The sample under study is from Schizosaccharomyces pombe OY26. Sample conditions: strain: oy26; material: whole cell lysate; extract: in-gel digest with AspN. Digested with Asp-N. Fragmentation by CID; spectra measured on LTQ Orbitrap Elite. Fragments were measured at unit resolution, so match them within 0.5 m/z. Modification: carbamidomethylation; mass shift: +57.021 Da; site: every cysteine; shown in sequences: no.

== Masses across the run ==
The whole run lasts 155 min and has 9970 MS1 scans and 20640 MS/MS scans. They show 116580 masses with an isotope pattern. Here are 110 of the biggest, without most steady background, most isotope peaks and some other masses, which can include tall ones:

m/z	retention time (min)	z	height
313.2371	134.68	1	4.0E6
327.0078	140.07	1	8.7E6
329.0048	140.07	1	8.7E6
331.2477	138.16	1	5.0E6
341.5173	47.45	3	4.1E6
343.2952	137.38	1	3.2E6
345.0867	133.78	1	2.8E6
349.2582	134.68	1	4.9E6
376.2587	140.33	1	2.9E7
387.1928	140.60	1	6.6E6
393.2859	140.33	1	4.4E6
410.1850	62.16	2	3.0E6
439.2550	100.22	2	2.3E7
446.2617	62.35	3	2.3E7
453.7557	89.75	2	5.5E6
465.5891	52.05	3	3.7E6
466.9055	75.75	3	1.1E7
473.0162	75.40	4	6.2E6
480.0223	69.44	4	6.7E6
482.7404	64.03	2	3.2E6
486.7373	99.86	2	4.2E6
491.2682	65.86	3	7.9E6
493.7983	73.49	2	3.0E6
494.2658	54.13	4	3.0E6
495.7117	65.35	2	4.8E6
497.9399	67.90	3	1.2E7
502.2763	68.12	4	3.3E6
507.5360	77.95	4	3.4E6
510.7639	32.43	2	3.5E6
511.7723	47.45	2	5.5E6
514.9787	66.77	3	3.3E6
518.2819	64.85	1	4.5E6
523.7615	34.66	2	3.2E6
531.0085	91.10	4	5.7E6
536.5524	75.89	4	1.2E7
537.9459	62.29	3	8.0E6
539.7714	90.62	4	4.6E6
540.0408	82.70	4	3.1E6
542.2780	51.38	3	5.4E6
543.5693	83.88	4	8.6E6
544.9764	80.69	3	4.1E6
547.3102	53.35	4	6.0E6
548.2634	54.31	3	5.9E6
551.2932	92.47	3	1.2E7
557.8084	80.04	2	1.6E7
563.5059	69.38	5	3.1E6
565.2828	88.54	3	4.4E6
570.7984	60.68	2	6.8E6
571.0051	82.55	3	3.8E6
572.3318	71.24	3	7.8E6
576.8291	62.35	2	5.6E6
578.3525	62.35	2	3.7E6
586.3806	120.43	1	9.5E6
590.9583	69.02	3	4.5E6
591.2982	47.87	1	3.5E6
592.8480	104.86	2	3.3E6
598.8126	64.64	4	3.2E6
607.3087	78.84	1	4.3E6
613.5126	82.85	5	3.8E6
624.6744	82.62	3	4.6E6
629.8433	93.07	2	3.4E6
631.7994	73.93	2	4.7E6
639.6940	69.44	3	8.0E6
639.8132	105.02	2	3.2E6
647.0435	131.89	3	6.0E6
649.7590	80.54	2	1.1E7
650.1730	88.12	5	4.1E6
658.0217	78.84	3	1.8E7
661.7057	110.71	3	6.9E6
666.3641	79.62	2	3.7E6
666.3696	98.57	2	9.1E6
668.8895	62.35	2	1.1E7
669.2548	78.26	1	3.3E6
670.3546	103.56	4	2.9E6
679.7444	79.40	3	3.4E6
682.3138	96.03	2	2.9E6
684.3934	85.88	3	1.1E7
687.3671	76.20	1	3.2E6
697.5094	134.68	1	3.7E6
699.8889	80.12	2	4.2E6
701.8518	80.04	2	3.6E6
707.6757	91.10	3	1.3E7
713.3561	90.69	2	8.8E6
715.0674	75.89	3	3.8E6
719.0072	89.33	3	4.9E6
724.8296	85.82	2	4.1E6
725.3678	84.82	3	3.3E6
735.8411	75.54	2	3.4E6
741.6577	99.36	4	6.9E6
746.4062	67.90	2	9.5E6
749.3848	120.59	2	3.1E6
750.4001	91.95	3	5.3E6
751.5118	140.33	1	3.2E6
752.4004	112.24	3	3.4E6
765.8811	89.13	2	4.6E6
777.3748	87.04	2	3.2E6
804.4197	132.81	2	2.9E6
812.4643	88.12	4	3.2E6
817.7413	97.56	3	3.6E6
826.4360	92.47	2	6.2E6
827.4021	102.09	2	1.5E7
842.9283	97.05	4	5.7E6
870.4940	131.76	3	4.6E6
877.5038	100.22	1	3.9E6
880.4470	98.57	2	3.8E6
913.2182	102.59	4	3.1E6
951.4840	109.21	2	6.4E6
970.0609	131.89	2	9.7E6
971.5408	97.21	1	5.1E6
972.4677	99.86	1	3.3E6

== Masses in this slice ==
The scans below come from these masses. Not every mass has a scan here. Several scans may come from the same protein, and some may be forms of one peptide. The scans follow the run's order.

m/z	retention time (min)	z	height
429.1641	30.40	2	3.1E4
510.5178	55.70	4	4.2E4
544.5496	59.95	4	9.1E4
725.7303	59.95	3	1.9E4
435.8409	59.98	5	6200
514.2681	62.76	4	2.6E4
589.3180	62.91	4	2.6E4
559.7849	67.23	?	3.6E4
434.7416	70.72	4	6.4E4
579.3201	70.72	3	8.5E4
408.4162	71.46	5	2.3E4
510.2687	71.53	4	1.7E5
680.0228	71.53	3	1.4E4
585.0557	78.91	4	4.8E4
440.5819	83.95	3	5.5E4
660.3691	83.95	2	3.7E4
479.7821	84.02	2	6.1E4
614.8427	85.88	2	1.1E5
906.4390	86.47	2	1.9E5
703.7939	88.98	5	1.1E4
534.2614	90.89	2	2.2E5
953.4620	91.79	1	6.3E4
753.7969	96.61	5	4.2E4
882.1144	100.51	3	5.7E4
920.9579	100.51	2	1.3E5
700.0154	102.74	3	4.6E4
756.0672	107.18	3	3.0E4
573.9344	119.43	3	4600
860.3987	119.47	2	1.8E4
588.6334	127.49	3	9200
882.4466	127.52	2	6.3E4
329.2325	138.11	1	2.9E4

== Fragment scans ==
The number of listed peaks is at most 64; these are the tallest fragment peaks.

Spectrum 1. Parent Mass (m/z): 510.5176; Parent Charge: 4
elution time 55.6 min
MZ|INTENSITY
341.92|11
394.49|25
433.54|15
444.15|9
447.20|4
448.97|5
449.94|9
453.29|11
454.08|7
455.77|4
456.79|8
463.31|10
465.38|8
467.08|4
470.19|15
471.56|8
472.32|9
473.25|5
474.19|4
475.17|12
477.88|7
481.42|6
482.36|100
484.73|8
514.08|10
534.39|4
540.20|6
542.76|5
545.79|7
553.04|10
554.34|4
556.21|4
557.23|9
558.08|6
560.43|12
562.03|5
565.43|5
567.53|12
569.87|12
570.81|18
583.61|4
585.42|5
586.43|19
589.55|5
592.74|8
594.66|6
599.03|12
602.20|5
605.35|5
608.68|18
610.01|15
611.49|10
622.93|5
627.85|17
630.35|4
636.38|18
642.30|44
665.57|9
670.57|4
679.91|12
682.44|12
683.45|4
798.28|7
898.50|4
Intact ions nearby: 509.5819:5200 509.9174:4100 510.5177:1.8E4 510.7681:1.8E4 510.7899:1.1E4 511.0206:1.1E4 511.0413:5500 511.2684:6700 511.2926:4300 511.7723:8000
Annotated peaks:
585.42 y5
682.44 y6
341.92 y6^2
665.57 y13^2
444.15 y13^3
570.81 y16^3
608.68 y17^3
463.31 b9^2
514.08 b10^2
470.19 y4-H2O
642.30 y18^3 or b18^3
683.45 y6 M+1
Interpretation: DTISRHGSATPPHPPKIMP (high)

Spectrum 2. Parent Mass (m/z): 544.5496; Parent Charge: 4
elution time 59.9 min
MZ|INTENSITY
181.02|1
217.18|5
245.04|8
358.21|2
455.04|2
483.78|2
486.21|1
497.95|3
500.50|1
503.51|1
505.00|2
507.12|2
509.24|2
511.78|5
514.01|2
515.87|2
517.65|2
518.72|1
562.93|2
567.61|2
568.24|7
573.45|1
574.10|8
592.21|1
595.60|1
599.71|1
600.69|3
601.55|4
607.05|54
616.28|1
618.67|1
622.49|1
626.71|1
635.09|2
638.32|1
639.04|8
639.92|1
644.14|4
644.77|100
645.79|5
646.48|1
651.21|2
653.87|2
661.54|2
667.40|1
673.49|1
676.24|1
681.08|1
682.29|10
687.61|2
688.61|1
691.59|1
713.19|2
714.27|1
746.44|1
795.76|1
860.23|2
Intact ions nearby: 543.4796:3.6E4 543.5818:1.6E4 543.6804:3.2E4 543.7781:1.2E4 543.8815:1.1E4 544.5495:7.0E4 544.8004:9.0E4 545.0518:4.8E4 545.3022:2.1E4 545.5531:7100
Annotated peaks:
682.29 y12^2
607.05 y16^3
687.61 y18^3
245.04 b2
568.24 b5-H2O
217.18 a2
Interpretation: DELVEVKGSERKAVFKNLN (high)

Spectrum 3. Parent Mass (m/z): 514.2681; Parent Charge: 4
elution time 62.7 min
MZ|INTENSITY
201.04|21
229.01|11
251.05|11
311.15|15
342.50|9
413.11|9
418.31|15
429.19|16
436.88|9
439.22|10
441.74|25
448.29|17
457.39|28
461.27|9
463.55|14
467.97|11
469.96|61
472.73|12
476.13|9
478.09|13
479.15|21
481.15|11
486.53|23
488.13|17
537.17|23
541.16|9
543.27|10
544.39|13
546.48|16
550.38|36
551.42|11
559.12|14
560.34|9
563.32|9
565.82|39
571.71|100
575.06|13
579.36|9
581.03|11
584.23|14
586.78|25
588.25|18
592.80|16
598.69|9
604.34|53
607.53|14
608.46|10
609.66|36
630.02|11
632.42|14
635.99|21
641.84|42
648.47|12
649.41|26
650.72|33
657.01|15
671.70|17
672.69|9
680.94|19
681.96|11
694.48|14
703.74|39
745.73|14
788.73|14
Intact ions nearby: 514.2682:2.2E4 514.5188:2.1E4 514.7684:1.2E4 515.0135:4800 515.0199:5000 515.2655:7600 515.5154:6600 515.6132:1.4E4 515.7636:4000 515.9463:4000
Annotated peaks:
418.31 y4
694.48 y6
703.74 y12^2
788.73 y14^2
571.71 y15^3
609.66 y16^3
550.38 b5
649.41 b6
680.94 b12^2
745.73 b13^2
650.72 b17^3
461.27 b4-H2O
551.42 b5 M+1
Interpretation: DLLHAVPSM[Oxidation]RSHEFIAKS (high)

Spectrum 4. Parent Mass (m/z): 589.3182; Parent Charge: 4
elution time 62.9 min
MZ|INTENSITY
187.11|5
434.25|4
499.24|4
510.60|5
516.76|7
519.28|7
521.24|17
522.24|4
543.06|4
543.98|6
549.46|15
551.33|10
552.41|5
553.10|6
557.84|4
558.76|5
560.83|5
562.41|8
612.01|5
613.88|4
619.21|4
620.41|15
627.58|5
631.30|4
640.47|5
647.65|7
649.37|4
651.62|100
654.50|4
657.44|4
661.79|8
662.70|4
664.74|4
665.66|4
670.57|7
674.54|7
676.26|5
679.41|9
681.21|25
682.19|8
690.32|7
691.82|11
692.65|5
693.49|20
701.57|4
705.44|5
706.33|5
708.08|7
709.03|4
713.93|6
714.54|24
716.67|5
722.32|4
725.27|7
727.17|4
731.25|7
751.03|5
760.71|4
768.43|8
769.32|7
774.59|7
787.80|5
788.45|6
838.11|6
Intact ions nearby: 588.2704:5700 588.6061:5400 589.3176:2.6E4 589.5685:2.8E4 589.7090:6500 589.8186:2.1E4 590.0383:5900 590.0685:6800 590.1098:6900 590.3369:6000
Annotated peaks:
434.25 y4
521.24 y5
681.21 y6
714.54 y19^3
187.11 a2
522.24 y5 M+1
682.19 y6 M+1
Interpretation: DVAKEYLSTKRVALVCSARST (high)

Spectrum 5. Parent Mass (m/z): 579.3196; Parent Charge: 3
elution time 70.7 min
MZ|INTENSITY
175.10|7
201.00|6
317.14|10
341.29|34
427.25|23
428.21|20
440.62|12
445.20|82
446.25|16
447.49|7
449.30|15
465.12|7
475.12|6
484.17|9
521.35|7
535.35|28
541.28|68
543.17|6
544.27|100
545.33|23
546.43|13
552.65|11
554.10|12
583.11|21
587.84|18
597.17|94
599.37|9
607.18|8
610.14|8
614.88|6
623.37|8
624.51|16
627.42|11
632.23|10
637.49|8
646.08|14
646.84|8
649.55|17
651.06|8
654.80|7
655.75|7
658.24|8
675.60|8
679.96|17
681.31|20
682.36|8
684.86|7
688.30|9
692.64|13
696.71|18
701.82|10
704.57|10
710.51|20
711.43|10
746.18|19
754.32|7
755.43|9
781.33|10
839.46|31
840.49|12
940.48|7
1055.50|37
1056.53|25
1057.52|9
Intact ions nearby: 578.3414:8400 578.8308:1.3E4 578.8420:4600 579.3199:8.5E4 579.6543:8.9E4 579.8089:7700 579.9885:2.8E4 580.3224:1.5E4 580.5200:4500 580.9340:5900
Annotated peaks:
175.10 y1
317.14 y3
445.20 y4
544.27 y5
681.31 y6
341.29 y6^2
449.30 y8^2
754.32 y13^2
541.28 y14^3
484.17 b4
839.46 b7
940.48 b8
1055.50 b9
597.17 b10^2
781.33 b14^2
587.84 b10-H2O^2
637.49 b11-H2O^2
201.00 a2
710.51 b12^2 or b6
446.25 y4 M+1
545.33 y5 M+1
682.36 y6 M+1
840.49 b7 M+1
1056.53 b9 M+1
Interpretation: DLVRIIETDHVQAAR (high)

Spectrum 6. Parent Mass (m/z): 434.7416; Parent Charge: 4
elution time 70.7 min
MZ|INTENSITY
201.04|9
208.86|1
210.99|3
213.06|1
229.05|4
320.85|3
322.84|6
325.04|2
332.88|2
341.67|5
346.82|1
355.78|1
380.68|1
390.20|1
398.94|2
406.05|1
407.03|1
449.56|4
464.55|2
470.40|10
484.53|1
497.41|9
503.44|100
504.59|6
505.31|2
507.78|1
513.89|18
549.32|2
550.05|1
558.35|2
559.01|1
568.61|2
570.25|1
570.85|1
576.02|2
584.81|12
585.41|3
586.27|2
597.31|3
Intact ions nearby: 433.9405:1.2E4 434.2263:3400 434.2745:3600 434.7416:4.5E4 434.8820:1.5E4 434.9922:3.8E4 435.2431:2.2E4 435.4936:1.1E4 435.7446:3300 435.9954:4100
Annotated peaks:
449.56 y8^2
513.89 y9^2
470.40 y12^3
503.44 y13^3
597.31 b5
201.04 a2
Interpretation: DLVRIIETDHVQAAR (high)

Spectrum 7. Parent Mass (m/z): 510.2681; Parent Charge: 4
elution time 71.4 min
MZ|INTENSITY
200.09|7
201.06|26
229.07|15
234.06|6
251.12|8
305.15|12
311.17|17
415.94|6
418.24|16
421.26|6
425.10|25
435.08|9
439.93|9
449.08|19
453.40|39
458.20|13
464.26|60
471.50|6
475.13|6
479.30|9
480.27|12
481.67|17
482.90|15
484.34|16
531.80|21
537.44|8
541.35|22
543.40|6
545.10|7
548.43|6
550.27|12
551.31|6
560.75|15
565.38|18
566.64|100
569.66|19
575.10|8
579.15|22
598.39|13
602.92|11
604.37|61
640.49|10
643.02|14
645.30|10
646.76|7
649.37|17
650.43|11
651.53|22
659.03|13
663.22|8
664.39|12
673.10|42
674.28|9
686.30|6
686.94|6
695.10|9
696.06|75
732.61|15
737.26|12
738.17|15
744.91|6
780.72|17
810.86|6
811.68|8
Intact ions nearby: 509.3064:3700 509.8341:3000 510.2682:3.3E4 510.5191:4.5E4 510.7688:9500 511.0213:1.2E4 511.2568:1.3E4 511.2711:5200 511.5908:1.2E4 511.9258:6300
Compared with scan 3, the neutral mass is about 16.00 Da lighter. Shared peaks include scan 3's b5, b6 and y4. Moved by the same mass, divided by the ion's charge: scan 3's b12^2 to 673.10, b13^2 to 737.26, y14^2 to 780.72, y15^3 to 566.64.
Annotated peaks:
234.06 y2
305.15 y3
418.24 y4
565.38 y5
646.76 y11^2
464.26 y12^3
744.91 y13^2
780.72 y14^2
566.64 y15^3
229.07 b2
479.30 b4
550.27 b5
649.37 b6
560.75 b10^2
673.10 b12^2
737.26 b13^2
810.86 b14^2
686.30 y12-H2O^2
201.06 a2
604.37 b11^2 or y16^3
Interpretation: DLLHAVPSMRSHEFIAKS (high)

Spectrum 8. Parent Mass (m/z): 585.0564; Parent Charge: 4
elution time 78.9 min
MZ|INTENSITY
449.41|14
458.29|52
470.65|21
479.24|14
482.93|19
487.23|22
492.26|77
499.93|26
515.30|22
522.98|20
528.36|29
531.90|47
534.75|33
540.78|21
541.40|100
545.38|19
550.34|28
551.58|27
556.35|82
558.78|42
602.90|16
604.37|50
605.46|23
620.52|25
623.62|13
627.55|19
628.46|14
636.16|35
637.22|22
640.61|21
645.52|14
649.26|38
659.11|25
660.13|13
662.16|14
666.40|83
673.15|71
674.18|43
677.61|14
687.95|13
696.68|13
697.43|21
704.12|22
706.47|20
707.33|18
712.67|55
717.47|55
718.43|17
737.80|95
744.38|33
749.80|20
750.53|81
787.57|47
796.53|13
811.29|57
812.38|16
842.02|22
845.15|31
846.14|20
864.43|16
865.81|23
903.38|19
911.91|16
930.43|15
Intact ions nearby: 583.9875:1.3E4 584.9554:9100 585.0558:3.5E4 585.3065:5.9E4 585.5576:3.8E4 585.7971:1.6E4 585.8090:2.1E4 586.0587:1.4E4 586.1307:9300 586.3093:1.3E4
Compared with scan 7, this peptide measures about 299.15 Da heavier. Shared peaks include that scan's b4, b5, b6, b12^2 and b14^2. Shifted by that mass, divided by the ion's charge: scan 7's y3 to 604.37 (y6 here), y4 to 717.47 (y7 here), y5 to 864.43 (y8 here), y11^2 to 796.53 (y14^2 here).
Annotated peaks:
604.37 y6
717.47 y7
864.43 y8
796.53 y14^2
845.15 y15^2
479.24 b4
550.34 b5
649.26 b6
482.93 b9^2
673.15 b12^2
737.80 b13^2
492.26 b13^3
811.29 b14^2
712.67 b19^3
605.46 y6 M+1
718.43 y7 M+1
Interpretation: DLLHAVPSMRSHEFIAKSDLA (high)

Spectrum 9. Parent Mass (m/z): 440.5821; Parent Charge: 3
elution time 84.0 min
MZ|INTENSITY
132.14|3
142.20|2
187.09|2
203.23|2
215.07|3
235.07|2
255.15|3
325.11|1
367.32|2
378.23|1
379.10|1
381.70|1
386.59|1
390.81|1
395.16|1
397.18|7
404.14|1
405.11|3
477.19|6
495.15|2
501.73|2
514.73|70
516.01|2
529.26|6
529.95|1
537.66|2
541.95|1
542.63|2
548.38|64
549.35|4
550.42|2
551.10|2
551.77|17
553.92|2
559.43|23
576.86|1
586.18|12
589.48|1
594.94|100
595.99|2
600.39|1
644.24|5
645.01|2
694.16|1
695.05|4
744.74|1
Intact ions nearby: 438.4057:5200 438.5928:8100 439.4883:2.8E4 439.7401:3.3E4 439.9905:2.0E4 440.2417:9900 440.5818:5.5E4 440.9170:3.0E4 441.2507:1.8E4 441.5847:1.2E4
Annotated peaks:
132.14 y1
559.43 b10^2
594.94 b11^2
586.18 b11-H2O^2 or b11-NH3^2
Interpretation: DFGRIKGLTEAL (fairly high)

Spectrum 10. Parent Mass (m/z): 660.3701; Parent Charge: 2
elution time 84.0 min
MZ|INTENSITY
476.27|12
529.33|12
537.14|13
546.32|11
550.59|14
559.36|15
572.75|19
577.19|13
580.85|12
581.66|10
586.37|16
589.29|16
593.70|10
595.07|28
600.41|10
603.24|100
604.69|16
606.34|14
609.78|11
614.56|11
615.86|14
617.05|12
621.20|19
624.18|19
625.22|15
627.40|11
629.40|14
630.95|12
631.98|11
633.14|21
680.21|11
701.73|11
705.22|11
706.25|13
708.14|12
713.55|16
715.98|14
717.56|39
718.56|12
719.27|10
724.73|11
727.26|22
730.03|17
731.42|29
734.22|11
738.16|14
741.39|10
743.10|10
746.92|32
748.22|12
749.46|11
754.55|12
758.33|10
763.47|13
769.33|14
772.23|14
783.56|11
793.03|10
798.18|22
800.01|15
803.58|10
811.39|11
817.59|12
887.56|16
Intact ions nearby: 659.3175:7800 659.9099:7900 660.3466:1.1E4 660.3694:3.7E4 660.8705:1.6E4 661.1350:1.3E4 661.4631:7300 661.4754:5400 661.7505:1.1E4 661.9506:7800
Annotated peaks:
546.32 y5
603.24 y6
731.42 y7
476.27 b4
589.29 b5
717.56 b6
887.56 b8
718.56 b6 M+1
Interpretation: DFGRIKGLTEAL (high)

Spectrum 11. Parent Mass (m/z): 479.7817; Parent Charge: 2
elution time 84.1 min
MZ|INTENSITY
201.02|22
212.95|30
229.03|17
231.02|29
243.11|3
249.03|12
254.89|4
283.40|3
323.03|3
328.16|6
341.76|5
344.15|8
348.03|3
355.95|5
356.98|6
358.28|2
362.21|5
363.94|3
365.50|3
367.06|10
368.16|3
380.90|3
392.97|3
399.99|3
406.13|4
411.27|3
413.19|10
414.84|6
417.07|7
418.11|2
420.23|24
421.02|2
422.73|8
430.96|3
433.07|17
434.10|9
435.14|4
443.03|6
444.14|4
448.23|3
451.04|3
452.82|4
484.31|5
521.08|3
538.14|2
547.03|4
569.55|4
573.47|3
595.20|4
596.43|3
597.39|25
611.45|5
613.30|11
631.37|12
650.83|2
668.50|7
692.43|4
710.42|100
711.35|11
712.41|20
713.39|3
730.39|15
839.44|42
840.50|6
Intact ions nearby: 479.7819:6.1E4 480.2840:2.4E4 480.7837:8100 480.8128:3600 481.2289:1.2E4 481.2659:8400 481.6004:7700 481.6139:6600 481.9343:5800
Annotated peaks:
249.03 y2
362.21 y3
631.37 y5
730.39 y6
422.73 y7^2
229.03 b2
328.16 b3
484.31 b4
597.39 b5
710.42 b6
839.44 b7
420.23 b7^2
231.02 y2-H2O
344.15 y3-H2O
613.30 y5-H2O
712.41 y6-H2O
413.19 y7-H2O^2
692.43 b6-H2O
201.02 a2
711.35 b6 M+1
840.50 b7 M+1
Interpretation: DLVRIIET (high)

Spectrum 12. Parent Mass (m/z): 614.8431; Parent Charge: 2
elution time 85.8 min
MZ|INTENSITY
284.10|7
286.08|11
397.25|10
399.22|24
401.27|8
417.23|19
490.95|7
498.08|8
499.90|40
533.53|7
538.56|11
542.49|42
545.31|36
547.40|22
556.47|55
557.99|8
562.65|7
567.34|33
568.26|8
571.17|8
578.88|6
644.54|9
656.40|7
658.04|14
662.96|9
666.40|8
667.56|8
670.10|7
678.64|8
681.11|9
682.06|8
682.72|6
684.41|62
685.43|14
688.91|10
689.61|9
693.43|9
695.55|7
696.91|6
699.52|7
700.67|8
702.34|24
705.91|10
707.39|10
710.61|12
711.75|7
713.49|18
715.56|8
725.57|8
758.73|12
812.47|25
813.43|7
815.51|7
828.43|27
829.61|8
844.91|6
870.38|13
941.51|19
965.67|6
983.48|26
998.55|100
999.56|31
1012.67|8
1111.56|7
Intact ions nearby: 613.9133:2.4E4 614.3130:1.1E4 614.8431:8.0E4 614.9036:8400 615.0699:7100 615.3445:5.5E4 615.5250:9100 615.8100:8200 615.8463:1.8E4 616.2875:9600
Annotated peaks:
401.27 y4
684.41 y7
812.47 y8
1012.67 y10
417.23 b4
545.31 b5
699.52 b7
828.43 b8
941.51 b9
998.55 b10
499.90 b10^2
1111.56 b11
556.47 b11^2
666.40 y7-H2O
286.08 b3-H2O
399.22 b4-H2O
685.43 y7 M+1
813.43 y8 M+1
829.61 b8 M+1
999.56 b10 M+1
Interpretation: DTSLKPGEIGIV (high)

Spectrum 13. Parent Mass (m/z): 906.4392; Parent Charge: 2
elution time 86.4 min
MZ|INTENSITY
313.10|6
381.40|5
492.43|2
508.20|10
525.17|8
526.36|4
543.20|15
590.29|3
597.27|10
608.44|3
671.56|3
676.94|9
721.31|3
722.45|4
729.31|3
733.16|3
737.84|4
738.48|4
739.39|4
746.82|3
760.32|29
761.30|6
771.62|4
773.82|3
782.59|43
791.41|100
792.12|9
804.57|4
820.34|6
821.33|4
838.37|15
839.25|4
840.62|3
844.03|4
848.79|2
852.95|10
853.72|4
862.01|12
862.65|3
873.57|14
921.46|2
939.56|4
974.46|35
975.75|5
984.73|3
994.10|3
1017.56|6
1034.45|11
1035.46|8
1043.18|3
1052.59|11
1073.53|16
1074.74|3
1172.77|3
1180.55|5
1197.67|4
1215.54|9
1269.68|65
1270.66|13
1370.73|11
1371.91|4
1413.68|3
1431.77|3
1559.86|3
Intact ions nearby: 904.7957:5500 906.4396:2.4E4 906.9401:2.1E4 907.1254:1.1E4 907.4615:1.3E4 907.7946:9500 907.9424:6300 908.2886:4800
Annotated peaks:
597.27 y5
760.32 y6
873.57 y7
974.46 y8
1073.53 y9
1269.68 y11
1370.73 y12
791.41 y14^2
543.20 b5
739.39 b7
838.37 b8
939.56 b9
1052.59 b10
1215.54 b11
1431.77 b13
1559.86 b14
862.01 b15^2
676.94 y12-H2O^2
782.59 y14-H2O^2
525.17 b5-H2O
721.31 b7-H2O
820.34 b8-H2O
921.46 b9-H2O
1034.45 b10-H2O
1197.67 b11-H2O
1413.68 b13-H2O
852.95 b15-H2O^2
761.30 y6 M+1
839.25 b8 M+1
1270.66 y11 M+1
1371.91 y12 M+1
Interpretation: DDPNTPVVTIYSEKYA (high)

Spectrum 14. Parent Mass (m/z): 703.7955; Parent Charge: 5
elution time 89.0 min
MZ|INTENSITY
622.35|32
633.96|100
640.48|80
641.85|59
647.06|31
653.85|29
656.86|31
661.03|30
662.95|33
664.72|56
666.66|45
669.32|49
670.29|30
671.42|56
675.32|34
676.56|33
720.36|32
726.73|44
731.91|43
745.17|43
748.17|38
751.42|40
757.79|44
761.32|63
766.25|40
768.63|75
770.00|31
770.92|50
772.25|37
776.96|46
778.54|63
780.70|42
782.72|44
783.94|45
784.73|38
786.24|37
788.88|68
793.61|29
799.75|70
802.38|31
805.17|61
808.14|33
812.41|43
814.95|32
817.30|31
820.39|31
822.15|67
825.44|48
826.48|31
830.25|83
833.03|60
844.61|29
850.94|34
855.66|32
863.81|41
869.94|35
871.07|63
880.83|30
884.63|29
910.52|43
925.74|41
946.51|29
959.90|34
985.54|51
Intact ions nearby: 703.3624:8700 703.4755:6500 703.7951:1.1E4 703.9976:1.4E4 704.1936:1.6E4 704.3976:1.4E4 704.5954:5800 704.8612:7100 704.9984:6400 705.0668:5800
Annotated peaks:
640.48 y6
985.54 b9
Interpretation: SIAKNIENDPSKGWVVQKFGGTSVGKFPIKIAV (fairly high)

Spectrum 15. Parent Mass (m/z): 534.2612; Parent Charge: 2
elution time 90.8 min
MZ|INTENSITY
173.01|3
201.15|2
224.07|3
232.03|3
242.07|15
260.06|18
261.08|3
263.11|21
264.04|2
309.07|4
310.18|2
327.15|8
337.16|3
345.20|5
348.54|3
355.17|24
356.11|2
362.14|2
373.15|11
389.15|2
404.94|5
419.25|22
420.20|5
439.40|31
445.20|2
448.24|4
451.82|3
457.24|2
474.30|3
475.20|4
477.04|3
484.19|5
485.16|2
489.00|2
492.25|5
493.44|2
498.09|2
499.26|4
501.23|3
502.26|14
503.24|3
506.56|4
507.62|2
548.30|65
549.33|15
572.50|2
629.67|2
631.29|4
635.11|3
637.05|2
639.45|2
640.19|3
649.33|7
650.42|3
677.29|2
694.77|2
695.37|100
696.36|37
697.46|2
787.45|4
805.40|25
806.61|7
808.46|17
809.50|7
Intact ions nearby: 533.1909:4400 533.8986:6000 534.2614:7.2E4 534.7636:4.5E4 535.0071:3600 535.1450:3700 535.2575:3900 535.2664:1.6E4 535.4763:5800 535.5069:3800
Annotated peaks:
263.11 y2
419.25 y3
548.30 y4
695.37 y5
808.46 y6
173.01 b2
260.06 b3
373.15 b4
649.33 b6
805.40 b7
677.29 y5-H2O
439.40 y7-H2O^2
242.07 b3-H2O
355.17 b4-H2O
502.26 b5-H2O
631.29 b6-H2O
787.45 b7-H2O
232.03 a3
345.20 a4
492.25 a5
356.11 b4-H2O M+1
420.20 y3 M+1
503.24 b5-H2O M+1
549.33 y4 M+1
650.42 b6 M+1
696.36 y5 M+1
809.50 y6 M+1
Interpretation: DGSLFERPF (high)

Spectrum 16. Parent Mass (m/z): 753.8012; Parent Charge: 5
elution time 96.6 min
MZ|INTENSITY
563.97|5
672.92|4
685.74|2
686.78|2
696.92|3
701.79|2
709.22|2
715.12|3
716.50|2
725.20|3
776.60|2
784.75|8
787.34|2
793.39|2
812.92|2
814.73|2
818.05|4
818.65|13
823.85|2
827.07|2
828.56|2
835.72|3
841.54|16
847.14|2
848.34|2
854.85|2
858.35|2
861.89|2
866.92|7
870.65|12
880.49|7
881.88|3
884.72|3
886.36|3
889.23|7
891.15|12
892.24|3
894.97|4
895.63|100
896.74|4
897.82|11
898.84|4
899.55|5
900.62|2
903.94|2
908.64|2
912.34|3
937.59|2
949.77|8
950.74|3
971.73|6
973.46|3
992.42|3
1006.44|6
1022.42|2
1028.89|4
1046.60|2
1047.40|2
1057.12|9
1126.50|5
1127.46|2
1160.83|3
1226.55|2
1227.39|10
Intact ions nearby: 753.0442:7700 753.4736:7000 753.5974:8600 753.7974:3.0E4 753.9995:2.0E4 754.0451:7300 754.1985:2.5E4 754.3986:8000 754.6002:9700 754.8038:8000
Annotated peaks:
899.55 y17^2
1126.50 b9
784.75 b13^2
1127.46 b9 M+1
Interpretation: DGAKYHYYQPGWTLTGAGLSSVAKTRRELASLVPA via the M+1 peak (low)

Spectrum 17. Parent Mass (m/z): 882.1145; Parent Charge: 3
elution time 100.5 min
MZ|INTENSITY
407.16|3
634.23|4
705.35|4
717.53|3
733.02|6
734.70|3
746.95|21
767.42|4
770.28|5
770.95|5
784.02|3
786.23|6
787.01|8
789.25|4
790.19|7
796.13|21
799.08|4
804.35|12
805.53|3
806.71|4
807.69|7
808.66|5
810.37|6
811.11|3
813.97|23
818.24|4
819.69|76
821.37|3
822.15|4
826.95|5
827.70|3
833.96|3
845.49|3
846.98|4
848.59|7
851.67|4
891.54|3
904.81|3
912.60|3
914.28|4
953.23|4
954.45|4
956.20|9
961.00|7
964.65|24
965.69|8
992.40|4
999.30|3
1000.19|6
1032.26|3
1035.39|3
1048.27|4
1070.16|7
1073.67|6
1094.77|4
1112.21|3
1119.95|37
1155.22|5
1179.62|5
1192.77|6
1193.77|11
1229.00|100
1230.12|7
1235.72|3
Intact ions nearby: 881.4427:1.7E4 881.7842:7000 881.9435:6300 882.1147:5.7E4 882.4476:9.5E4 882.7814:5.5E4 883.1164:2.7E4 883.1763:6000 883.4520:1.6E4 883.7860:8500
Annotated peaks:
407.16 y4
717.53 y7
634.23 b6
804.35 b8
1235.72 b12
733.02 b14^2
826.95 b16^2
964.65 b18^2
1070.16 b20^2
1119.95 b21^2
796.13 b22^3
1229.00 b23^2
819.69 b23^3
746.95 b21^3 or y14-H2O^2
805.53 b8 M+1
Interpretation: DKSGFVAVDQSTTQSTKFPNVFAIG (high)

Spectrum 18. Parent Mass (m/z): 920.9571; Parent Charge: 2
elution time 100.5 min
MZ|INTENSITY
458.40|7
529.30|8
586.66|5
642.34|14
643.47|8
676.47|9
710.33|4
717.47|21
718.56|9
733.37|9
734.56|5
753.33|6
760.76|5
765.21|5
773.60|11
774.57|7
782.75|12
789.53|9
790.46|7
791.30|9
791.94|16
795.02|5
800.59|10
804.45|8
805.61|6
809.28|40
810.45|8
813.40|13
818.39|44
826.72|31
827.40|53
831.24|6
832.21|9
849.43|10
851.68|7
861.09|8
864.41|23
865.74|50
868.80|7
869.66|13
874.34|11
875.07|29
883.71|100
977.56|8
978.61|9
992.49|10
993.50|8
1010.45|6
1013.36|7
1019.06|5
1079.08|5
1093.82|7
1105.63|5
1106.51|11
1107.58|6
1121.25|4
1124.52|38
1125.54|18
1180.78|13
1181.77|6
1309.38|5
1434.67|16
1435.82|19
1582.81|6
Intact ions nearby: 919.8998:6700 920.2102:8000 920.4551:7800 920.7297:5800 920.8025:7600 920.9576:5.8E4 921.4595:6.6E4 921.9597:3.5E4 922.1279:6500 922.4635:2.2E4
Annotated peaks:
717.47 y7
864.41 y8
992.49 y9
1180.78 y11
849.43 b8
977.56 b9
1124.52 b10
1434.67 b13
826.72 b15^2
883.71 b16^2
831.24 b8-H2O
832.21 b8-NH3
1106.51 b10-H2O
718.56 y7 M+1
993.50 y9 M+1
1125.54 b10 M+1
1181.77 y11 M+1
Interpretation: DQSTTQSTKFPNVFAIG (high)

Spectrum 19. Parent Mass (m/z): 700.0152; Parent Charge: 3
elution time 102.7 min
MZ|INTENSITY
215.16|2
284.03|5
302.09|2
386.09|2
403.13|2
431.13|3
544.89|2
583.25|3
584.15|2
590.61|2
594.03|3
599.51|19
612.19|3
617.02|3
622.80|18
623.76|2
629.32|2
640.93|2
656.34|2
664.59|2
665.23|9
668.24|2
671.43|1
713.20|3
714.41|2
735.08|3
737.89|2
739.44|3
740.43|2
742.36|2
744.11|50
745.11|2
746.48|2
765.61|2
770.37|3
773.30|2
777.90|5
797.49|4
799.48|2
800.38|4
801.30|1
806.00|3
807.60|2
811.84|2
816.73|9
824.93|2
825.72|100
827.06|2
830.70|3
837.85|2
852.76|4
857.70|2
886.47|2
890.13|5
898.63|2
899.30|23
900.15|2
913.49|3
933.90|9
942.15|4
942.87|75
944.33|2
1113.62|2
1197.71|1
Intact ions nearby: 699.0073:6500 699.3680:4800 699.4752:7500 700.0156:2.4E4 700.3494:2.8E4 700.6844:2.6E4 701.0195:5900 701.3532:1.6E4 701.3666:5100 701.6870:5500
Annotated peaks:
739.44 y6
886.47 y7
1197.71 y10
599.51 y10^2
744.11 y13^2
825.72 y14^2
899.30 y15^2
942.87 y16^2
612.19 b5
713.20 b6
770.37 b7
622.80 y16-H2O^3
284.03 b3-H2O
431.13 b4-H2O
665.23 y11^2 or b17^3
816.73 y14-H2O^2 or y14-NH3^2
933.90 y16-H2O^2 or y16-NH3^2
Interpretation: DVSFYTGMPTLFSVKRYS (high)

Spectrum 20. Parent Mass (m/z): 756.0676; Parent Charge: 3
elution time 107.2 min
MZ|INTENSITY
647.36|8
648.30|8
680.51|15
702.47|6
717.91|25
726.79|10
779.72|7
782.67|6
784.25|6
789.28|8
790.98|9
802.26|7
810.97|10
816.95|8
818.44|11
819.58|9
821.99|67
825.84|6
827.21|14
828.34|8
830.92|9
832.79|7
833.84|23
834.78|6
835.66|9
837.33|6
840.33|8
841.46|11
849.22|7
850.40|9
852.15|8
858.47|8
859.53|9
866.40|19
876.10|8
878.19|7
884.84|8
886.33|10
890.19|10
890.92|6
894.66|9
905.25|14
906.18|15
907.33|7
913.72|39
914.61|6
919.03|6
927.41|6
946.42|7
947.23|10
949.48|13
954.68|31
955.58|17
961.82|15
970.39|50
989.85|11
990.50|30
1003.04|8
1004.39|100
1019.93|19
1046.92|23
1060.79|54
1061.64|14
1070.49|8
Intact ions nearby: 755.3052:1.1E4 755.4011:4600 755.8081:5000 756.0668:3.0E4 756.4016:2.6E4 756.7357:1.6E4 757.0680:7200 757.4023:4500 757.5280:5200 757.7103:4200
Annotated peaks:
790.98 y13^2
913.72 y16^2
970.39 y17^2
919.03 b16^2
954.68 b17^2
1004.39 b18^2
1060.79 b19^2
Interpretation: DLVIGMGERLSCRFMAAVLK (high)

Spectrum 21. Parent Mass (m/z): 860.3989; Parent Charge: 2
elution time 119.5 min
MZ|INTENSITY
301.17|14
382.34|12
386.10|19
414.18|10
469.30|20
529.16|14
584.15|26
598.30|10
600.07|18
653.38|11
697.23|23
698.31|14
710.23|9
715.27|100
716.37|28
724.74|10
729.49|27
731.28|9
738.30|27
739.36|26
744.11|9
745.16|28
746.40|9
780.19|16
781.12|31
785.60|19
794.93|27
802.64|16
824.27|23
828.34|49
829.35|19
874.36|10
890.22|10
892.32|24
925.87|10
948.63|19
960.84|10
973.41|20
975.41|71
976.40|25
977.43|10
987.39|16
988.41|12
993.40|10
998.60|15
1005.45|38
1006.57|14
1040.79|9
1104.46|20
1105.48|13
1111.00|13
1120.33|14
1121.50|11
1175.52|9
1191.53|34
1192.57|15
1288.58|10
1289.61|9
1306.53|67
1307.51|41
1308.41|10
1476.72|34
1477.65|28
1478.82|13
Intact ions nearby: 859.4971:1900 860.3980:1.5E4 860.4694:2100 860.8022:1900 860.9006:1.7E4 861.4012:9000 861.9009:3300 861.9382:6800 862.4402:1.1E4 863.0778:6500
Annotated peaks:
469.30 y4
715.27 y6
828.34 y7
975.41 y8
1104.46 y9
1191.53 y10
1306.53 y11
710.23 y12^2
1476.72 y13
301.17 b3
414.18 b4
529.16 b5
745.16 b7
892.32 b8
1005.45 b9
1120.33 b10
697.23 y6-H2O
874.36 b8-H2O
987.39 b9-H2O
386.10 a4
716.37 y6 M+1
829.35 y7 M+1
976.40 y8 M+1
1006.57 b9 M+1
1105.48 y9 M+1
1121.50 b10 M+1
1192.57 y10 M+1
1307.51 y11 M+1
1477.65 y13 M+1
Interpretation: DQGIDSEFIDMSHII (high)

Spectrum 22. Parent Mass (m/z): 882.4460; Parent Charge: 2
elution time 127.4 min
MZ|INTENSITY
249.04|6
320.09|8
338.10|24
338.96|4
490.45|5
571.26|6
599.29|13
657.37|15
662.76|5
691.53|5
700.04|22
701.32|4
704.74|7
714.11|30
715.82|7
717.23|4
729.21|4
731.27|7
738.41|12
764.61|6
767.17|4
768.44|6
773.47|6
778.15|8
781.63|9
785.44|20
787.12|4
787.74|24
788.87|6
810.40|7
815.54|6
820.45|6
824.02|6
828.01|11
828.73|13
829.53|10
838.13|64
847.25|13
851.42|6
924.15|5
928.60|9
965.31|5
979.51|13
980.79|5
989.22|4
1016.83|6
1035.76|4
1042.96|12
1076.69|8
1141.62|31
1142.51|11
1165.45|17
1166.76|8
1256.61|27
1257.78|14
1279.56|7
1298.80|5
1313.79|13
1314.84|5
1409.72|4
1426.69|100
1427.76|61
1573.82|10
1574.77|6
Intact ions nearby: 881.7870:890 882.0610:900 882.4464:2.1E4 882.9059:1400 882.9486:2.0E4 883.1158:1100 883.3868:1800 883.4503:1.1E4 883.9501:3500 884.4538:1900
Annotated peaks:
338.10 y3
851.42 y8
979.51 y9
1165.45 y10
599.29 b5
785.44 b6
1141.62 b9
1256.61 b10
1313.79 b11
657.37 b11^2
1426.69 b12
714.11 b12^2
1573.82 b13
838.13 b14^2
320.09 y3-H2O
768.44 b6-NH3
1409.72 b12-NH3
1142.51 b9 M+1
1257.78 b10 M+1
1314.84 b11 M+1
1427.76 b12 M+1
1574.77 b13 M+1
Interpretation: DELQIWKEVDGIFTA (high)

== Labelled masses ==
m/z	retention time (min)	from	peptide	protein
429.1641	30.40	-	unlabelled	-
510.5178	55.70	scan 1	DTISRHGSATPPHPPKIMP	hom3
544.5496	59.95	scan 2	DELVEVKGSERKAVFKNLN	hmt2
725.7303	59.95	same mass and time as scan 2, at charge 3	DELVEVKGSERKAVFKNLN	hmt2
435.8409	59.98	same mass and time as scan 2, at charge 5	DELVEVKGSERKAVFKNLN	hmt2
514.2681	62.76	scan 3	DLLHAVPSM[Oxidation]RSHEFIAKS	hmt2
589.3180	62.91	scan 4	DVAKEYLSTKRVALVCSARST	hom3
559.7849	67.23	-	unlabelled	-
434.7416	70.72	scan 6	DLVRIIETDHVQAAR	hom3
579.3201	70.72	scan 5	DLVRIIETDHVQAAR	hom3
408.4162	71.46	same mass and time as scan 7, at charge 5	DLLHAVPSMRSHEFIAKS	hmt2
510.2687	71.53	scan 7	DLLHAVPSMRSHEFIAKS	hmt2
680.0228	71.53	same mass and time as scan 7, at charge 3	DLLHAVPSMRSHEFIAKS	hmt2
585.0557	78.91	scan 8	DLLHAVPSMRSHEFIAKSDLA	hmt2
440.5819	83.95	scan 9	DFGRIKGLTEAL	hmt2
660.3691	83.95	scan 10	DFGRIKGLTEAL	hmt2
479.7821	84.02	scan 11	DLVRIIET	hom3
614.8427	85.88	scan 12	DTSLKPGEIGIV	hmt2
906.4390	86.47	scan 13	DDPNTPVVTIYSEKYA	hmt2
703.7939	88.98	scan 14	SIAKNIENDPSKGWVVQKFGGTSVGKFPIKIAV	hom3
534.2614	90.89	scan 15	DGSLFERPF	hmt2
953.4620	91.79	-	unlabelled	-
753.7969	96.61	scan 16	DGAKYHYYQPGWTLTGAGLSSVAKTRRELASLVPA via the M+1 peak (uncertain)	hmt2, if the peptide is right
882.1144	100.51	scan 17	DKSGFVAVDQSTTQSTKFPNVFAIG	hmt2
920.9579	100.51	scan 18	DQSTTQSTKFPNVFAIG	hmt2
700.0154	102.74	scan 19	DVSFYTGMPTLFSVKRYS	hmt2
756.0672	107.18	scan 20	DLVIGMGERLSCRFMAAVLK	hom3
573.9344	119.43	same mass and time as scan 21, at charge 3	DQGIDSEFIDMSHII	hom3
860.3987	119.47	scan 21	DQGIDSEFIDMSHII	hom3
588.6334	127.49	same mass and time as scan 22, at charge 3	DELQIWKEVDGIFTA	hom3
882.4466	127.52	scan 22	DELQIWKEVDGIFTA	hom3
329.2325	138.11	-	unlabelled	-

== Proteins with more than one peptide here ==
- Scans 1, 4, 5, 6, 11, 14, 20, 21 and 22: 8 peptides of Aspartokinase (hom3, O60163). These scans cover residues 2-55, 83-97, 139-173, 242-256 and 319-337 of its 519 residues.
- Scans 2, 3, 7, 8, 9, 10, 12, 13, 15, 17, 18 and 19: 10 peptides of Sulfide:quinone oxidoreductase, mitochondrial (hmt2, O94284). These scans cover residues 63-74, 151-178, 229-246 and 266-339 of its 459 residues. Scan 16 may belong here too.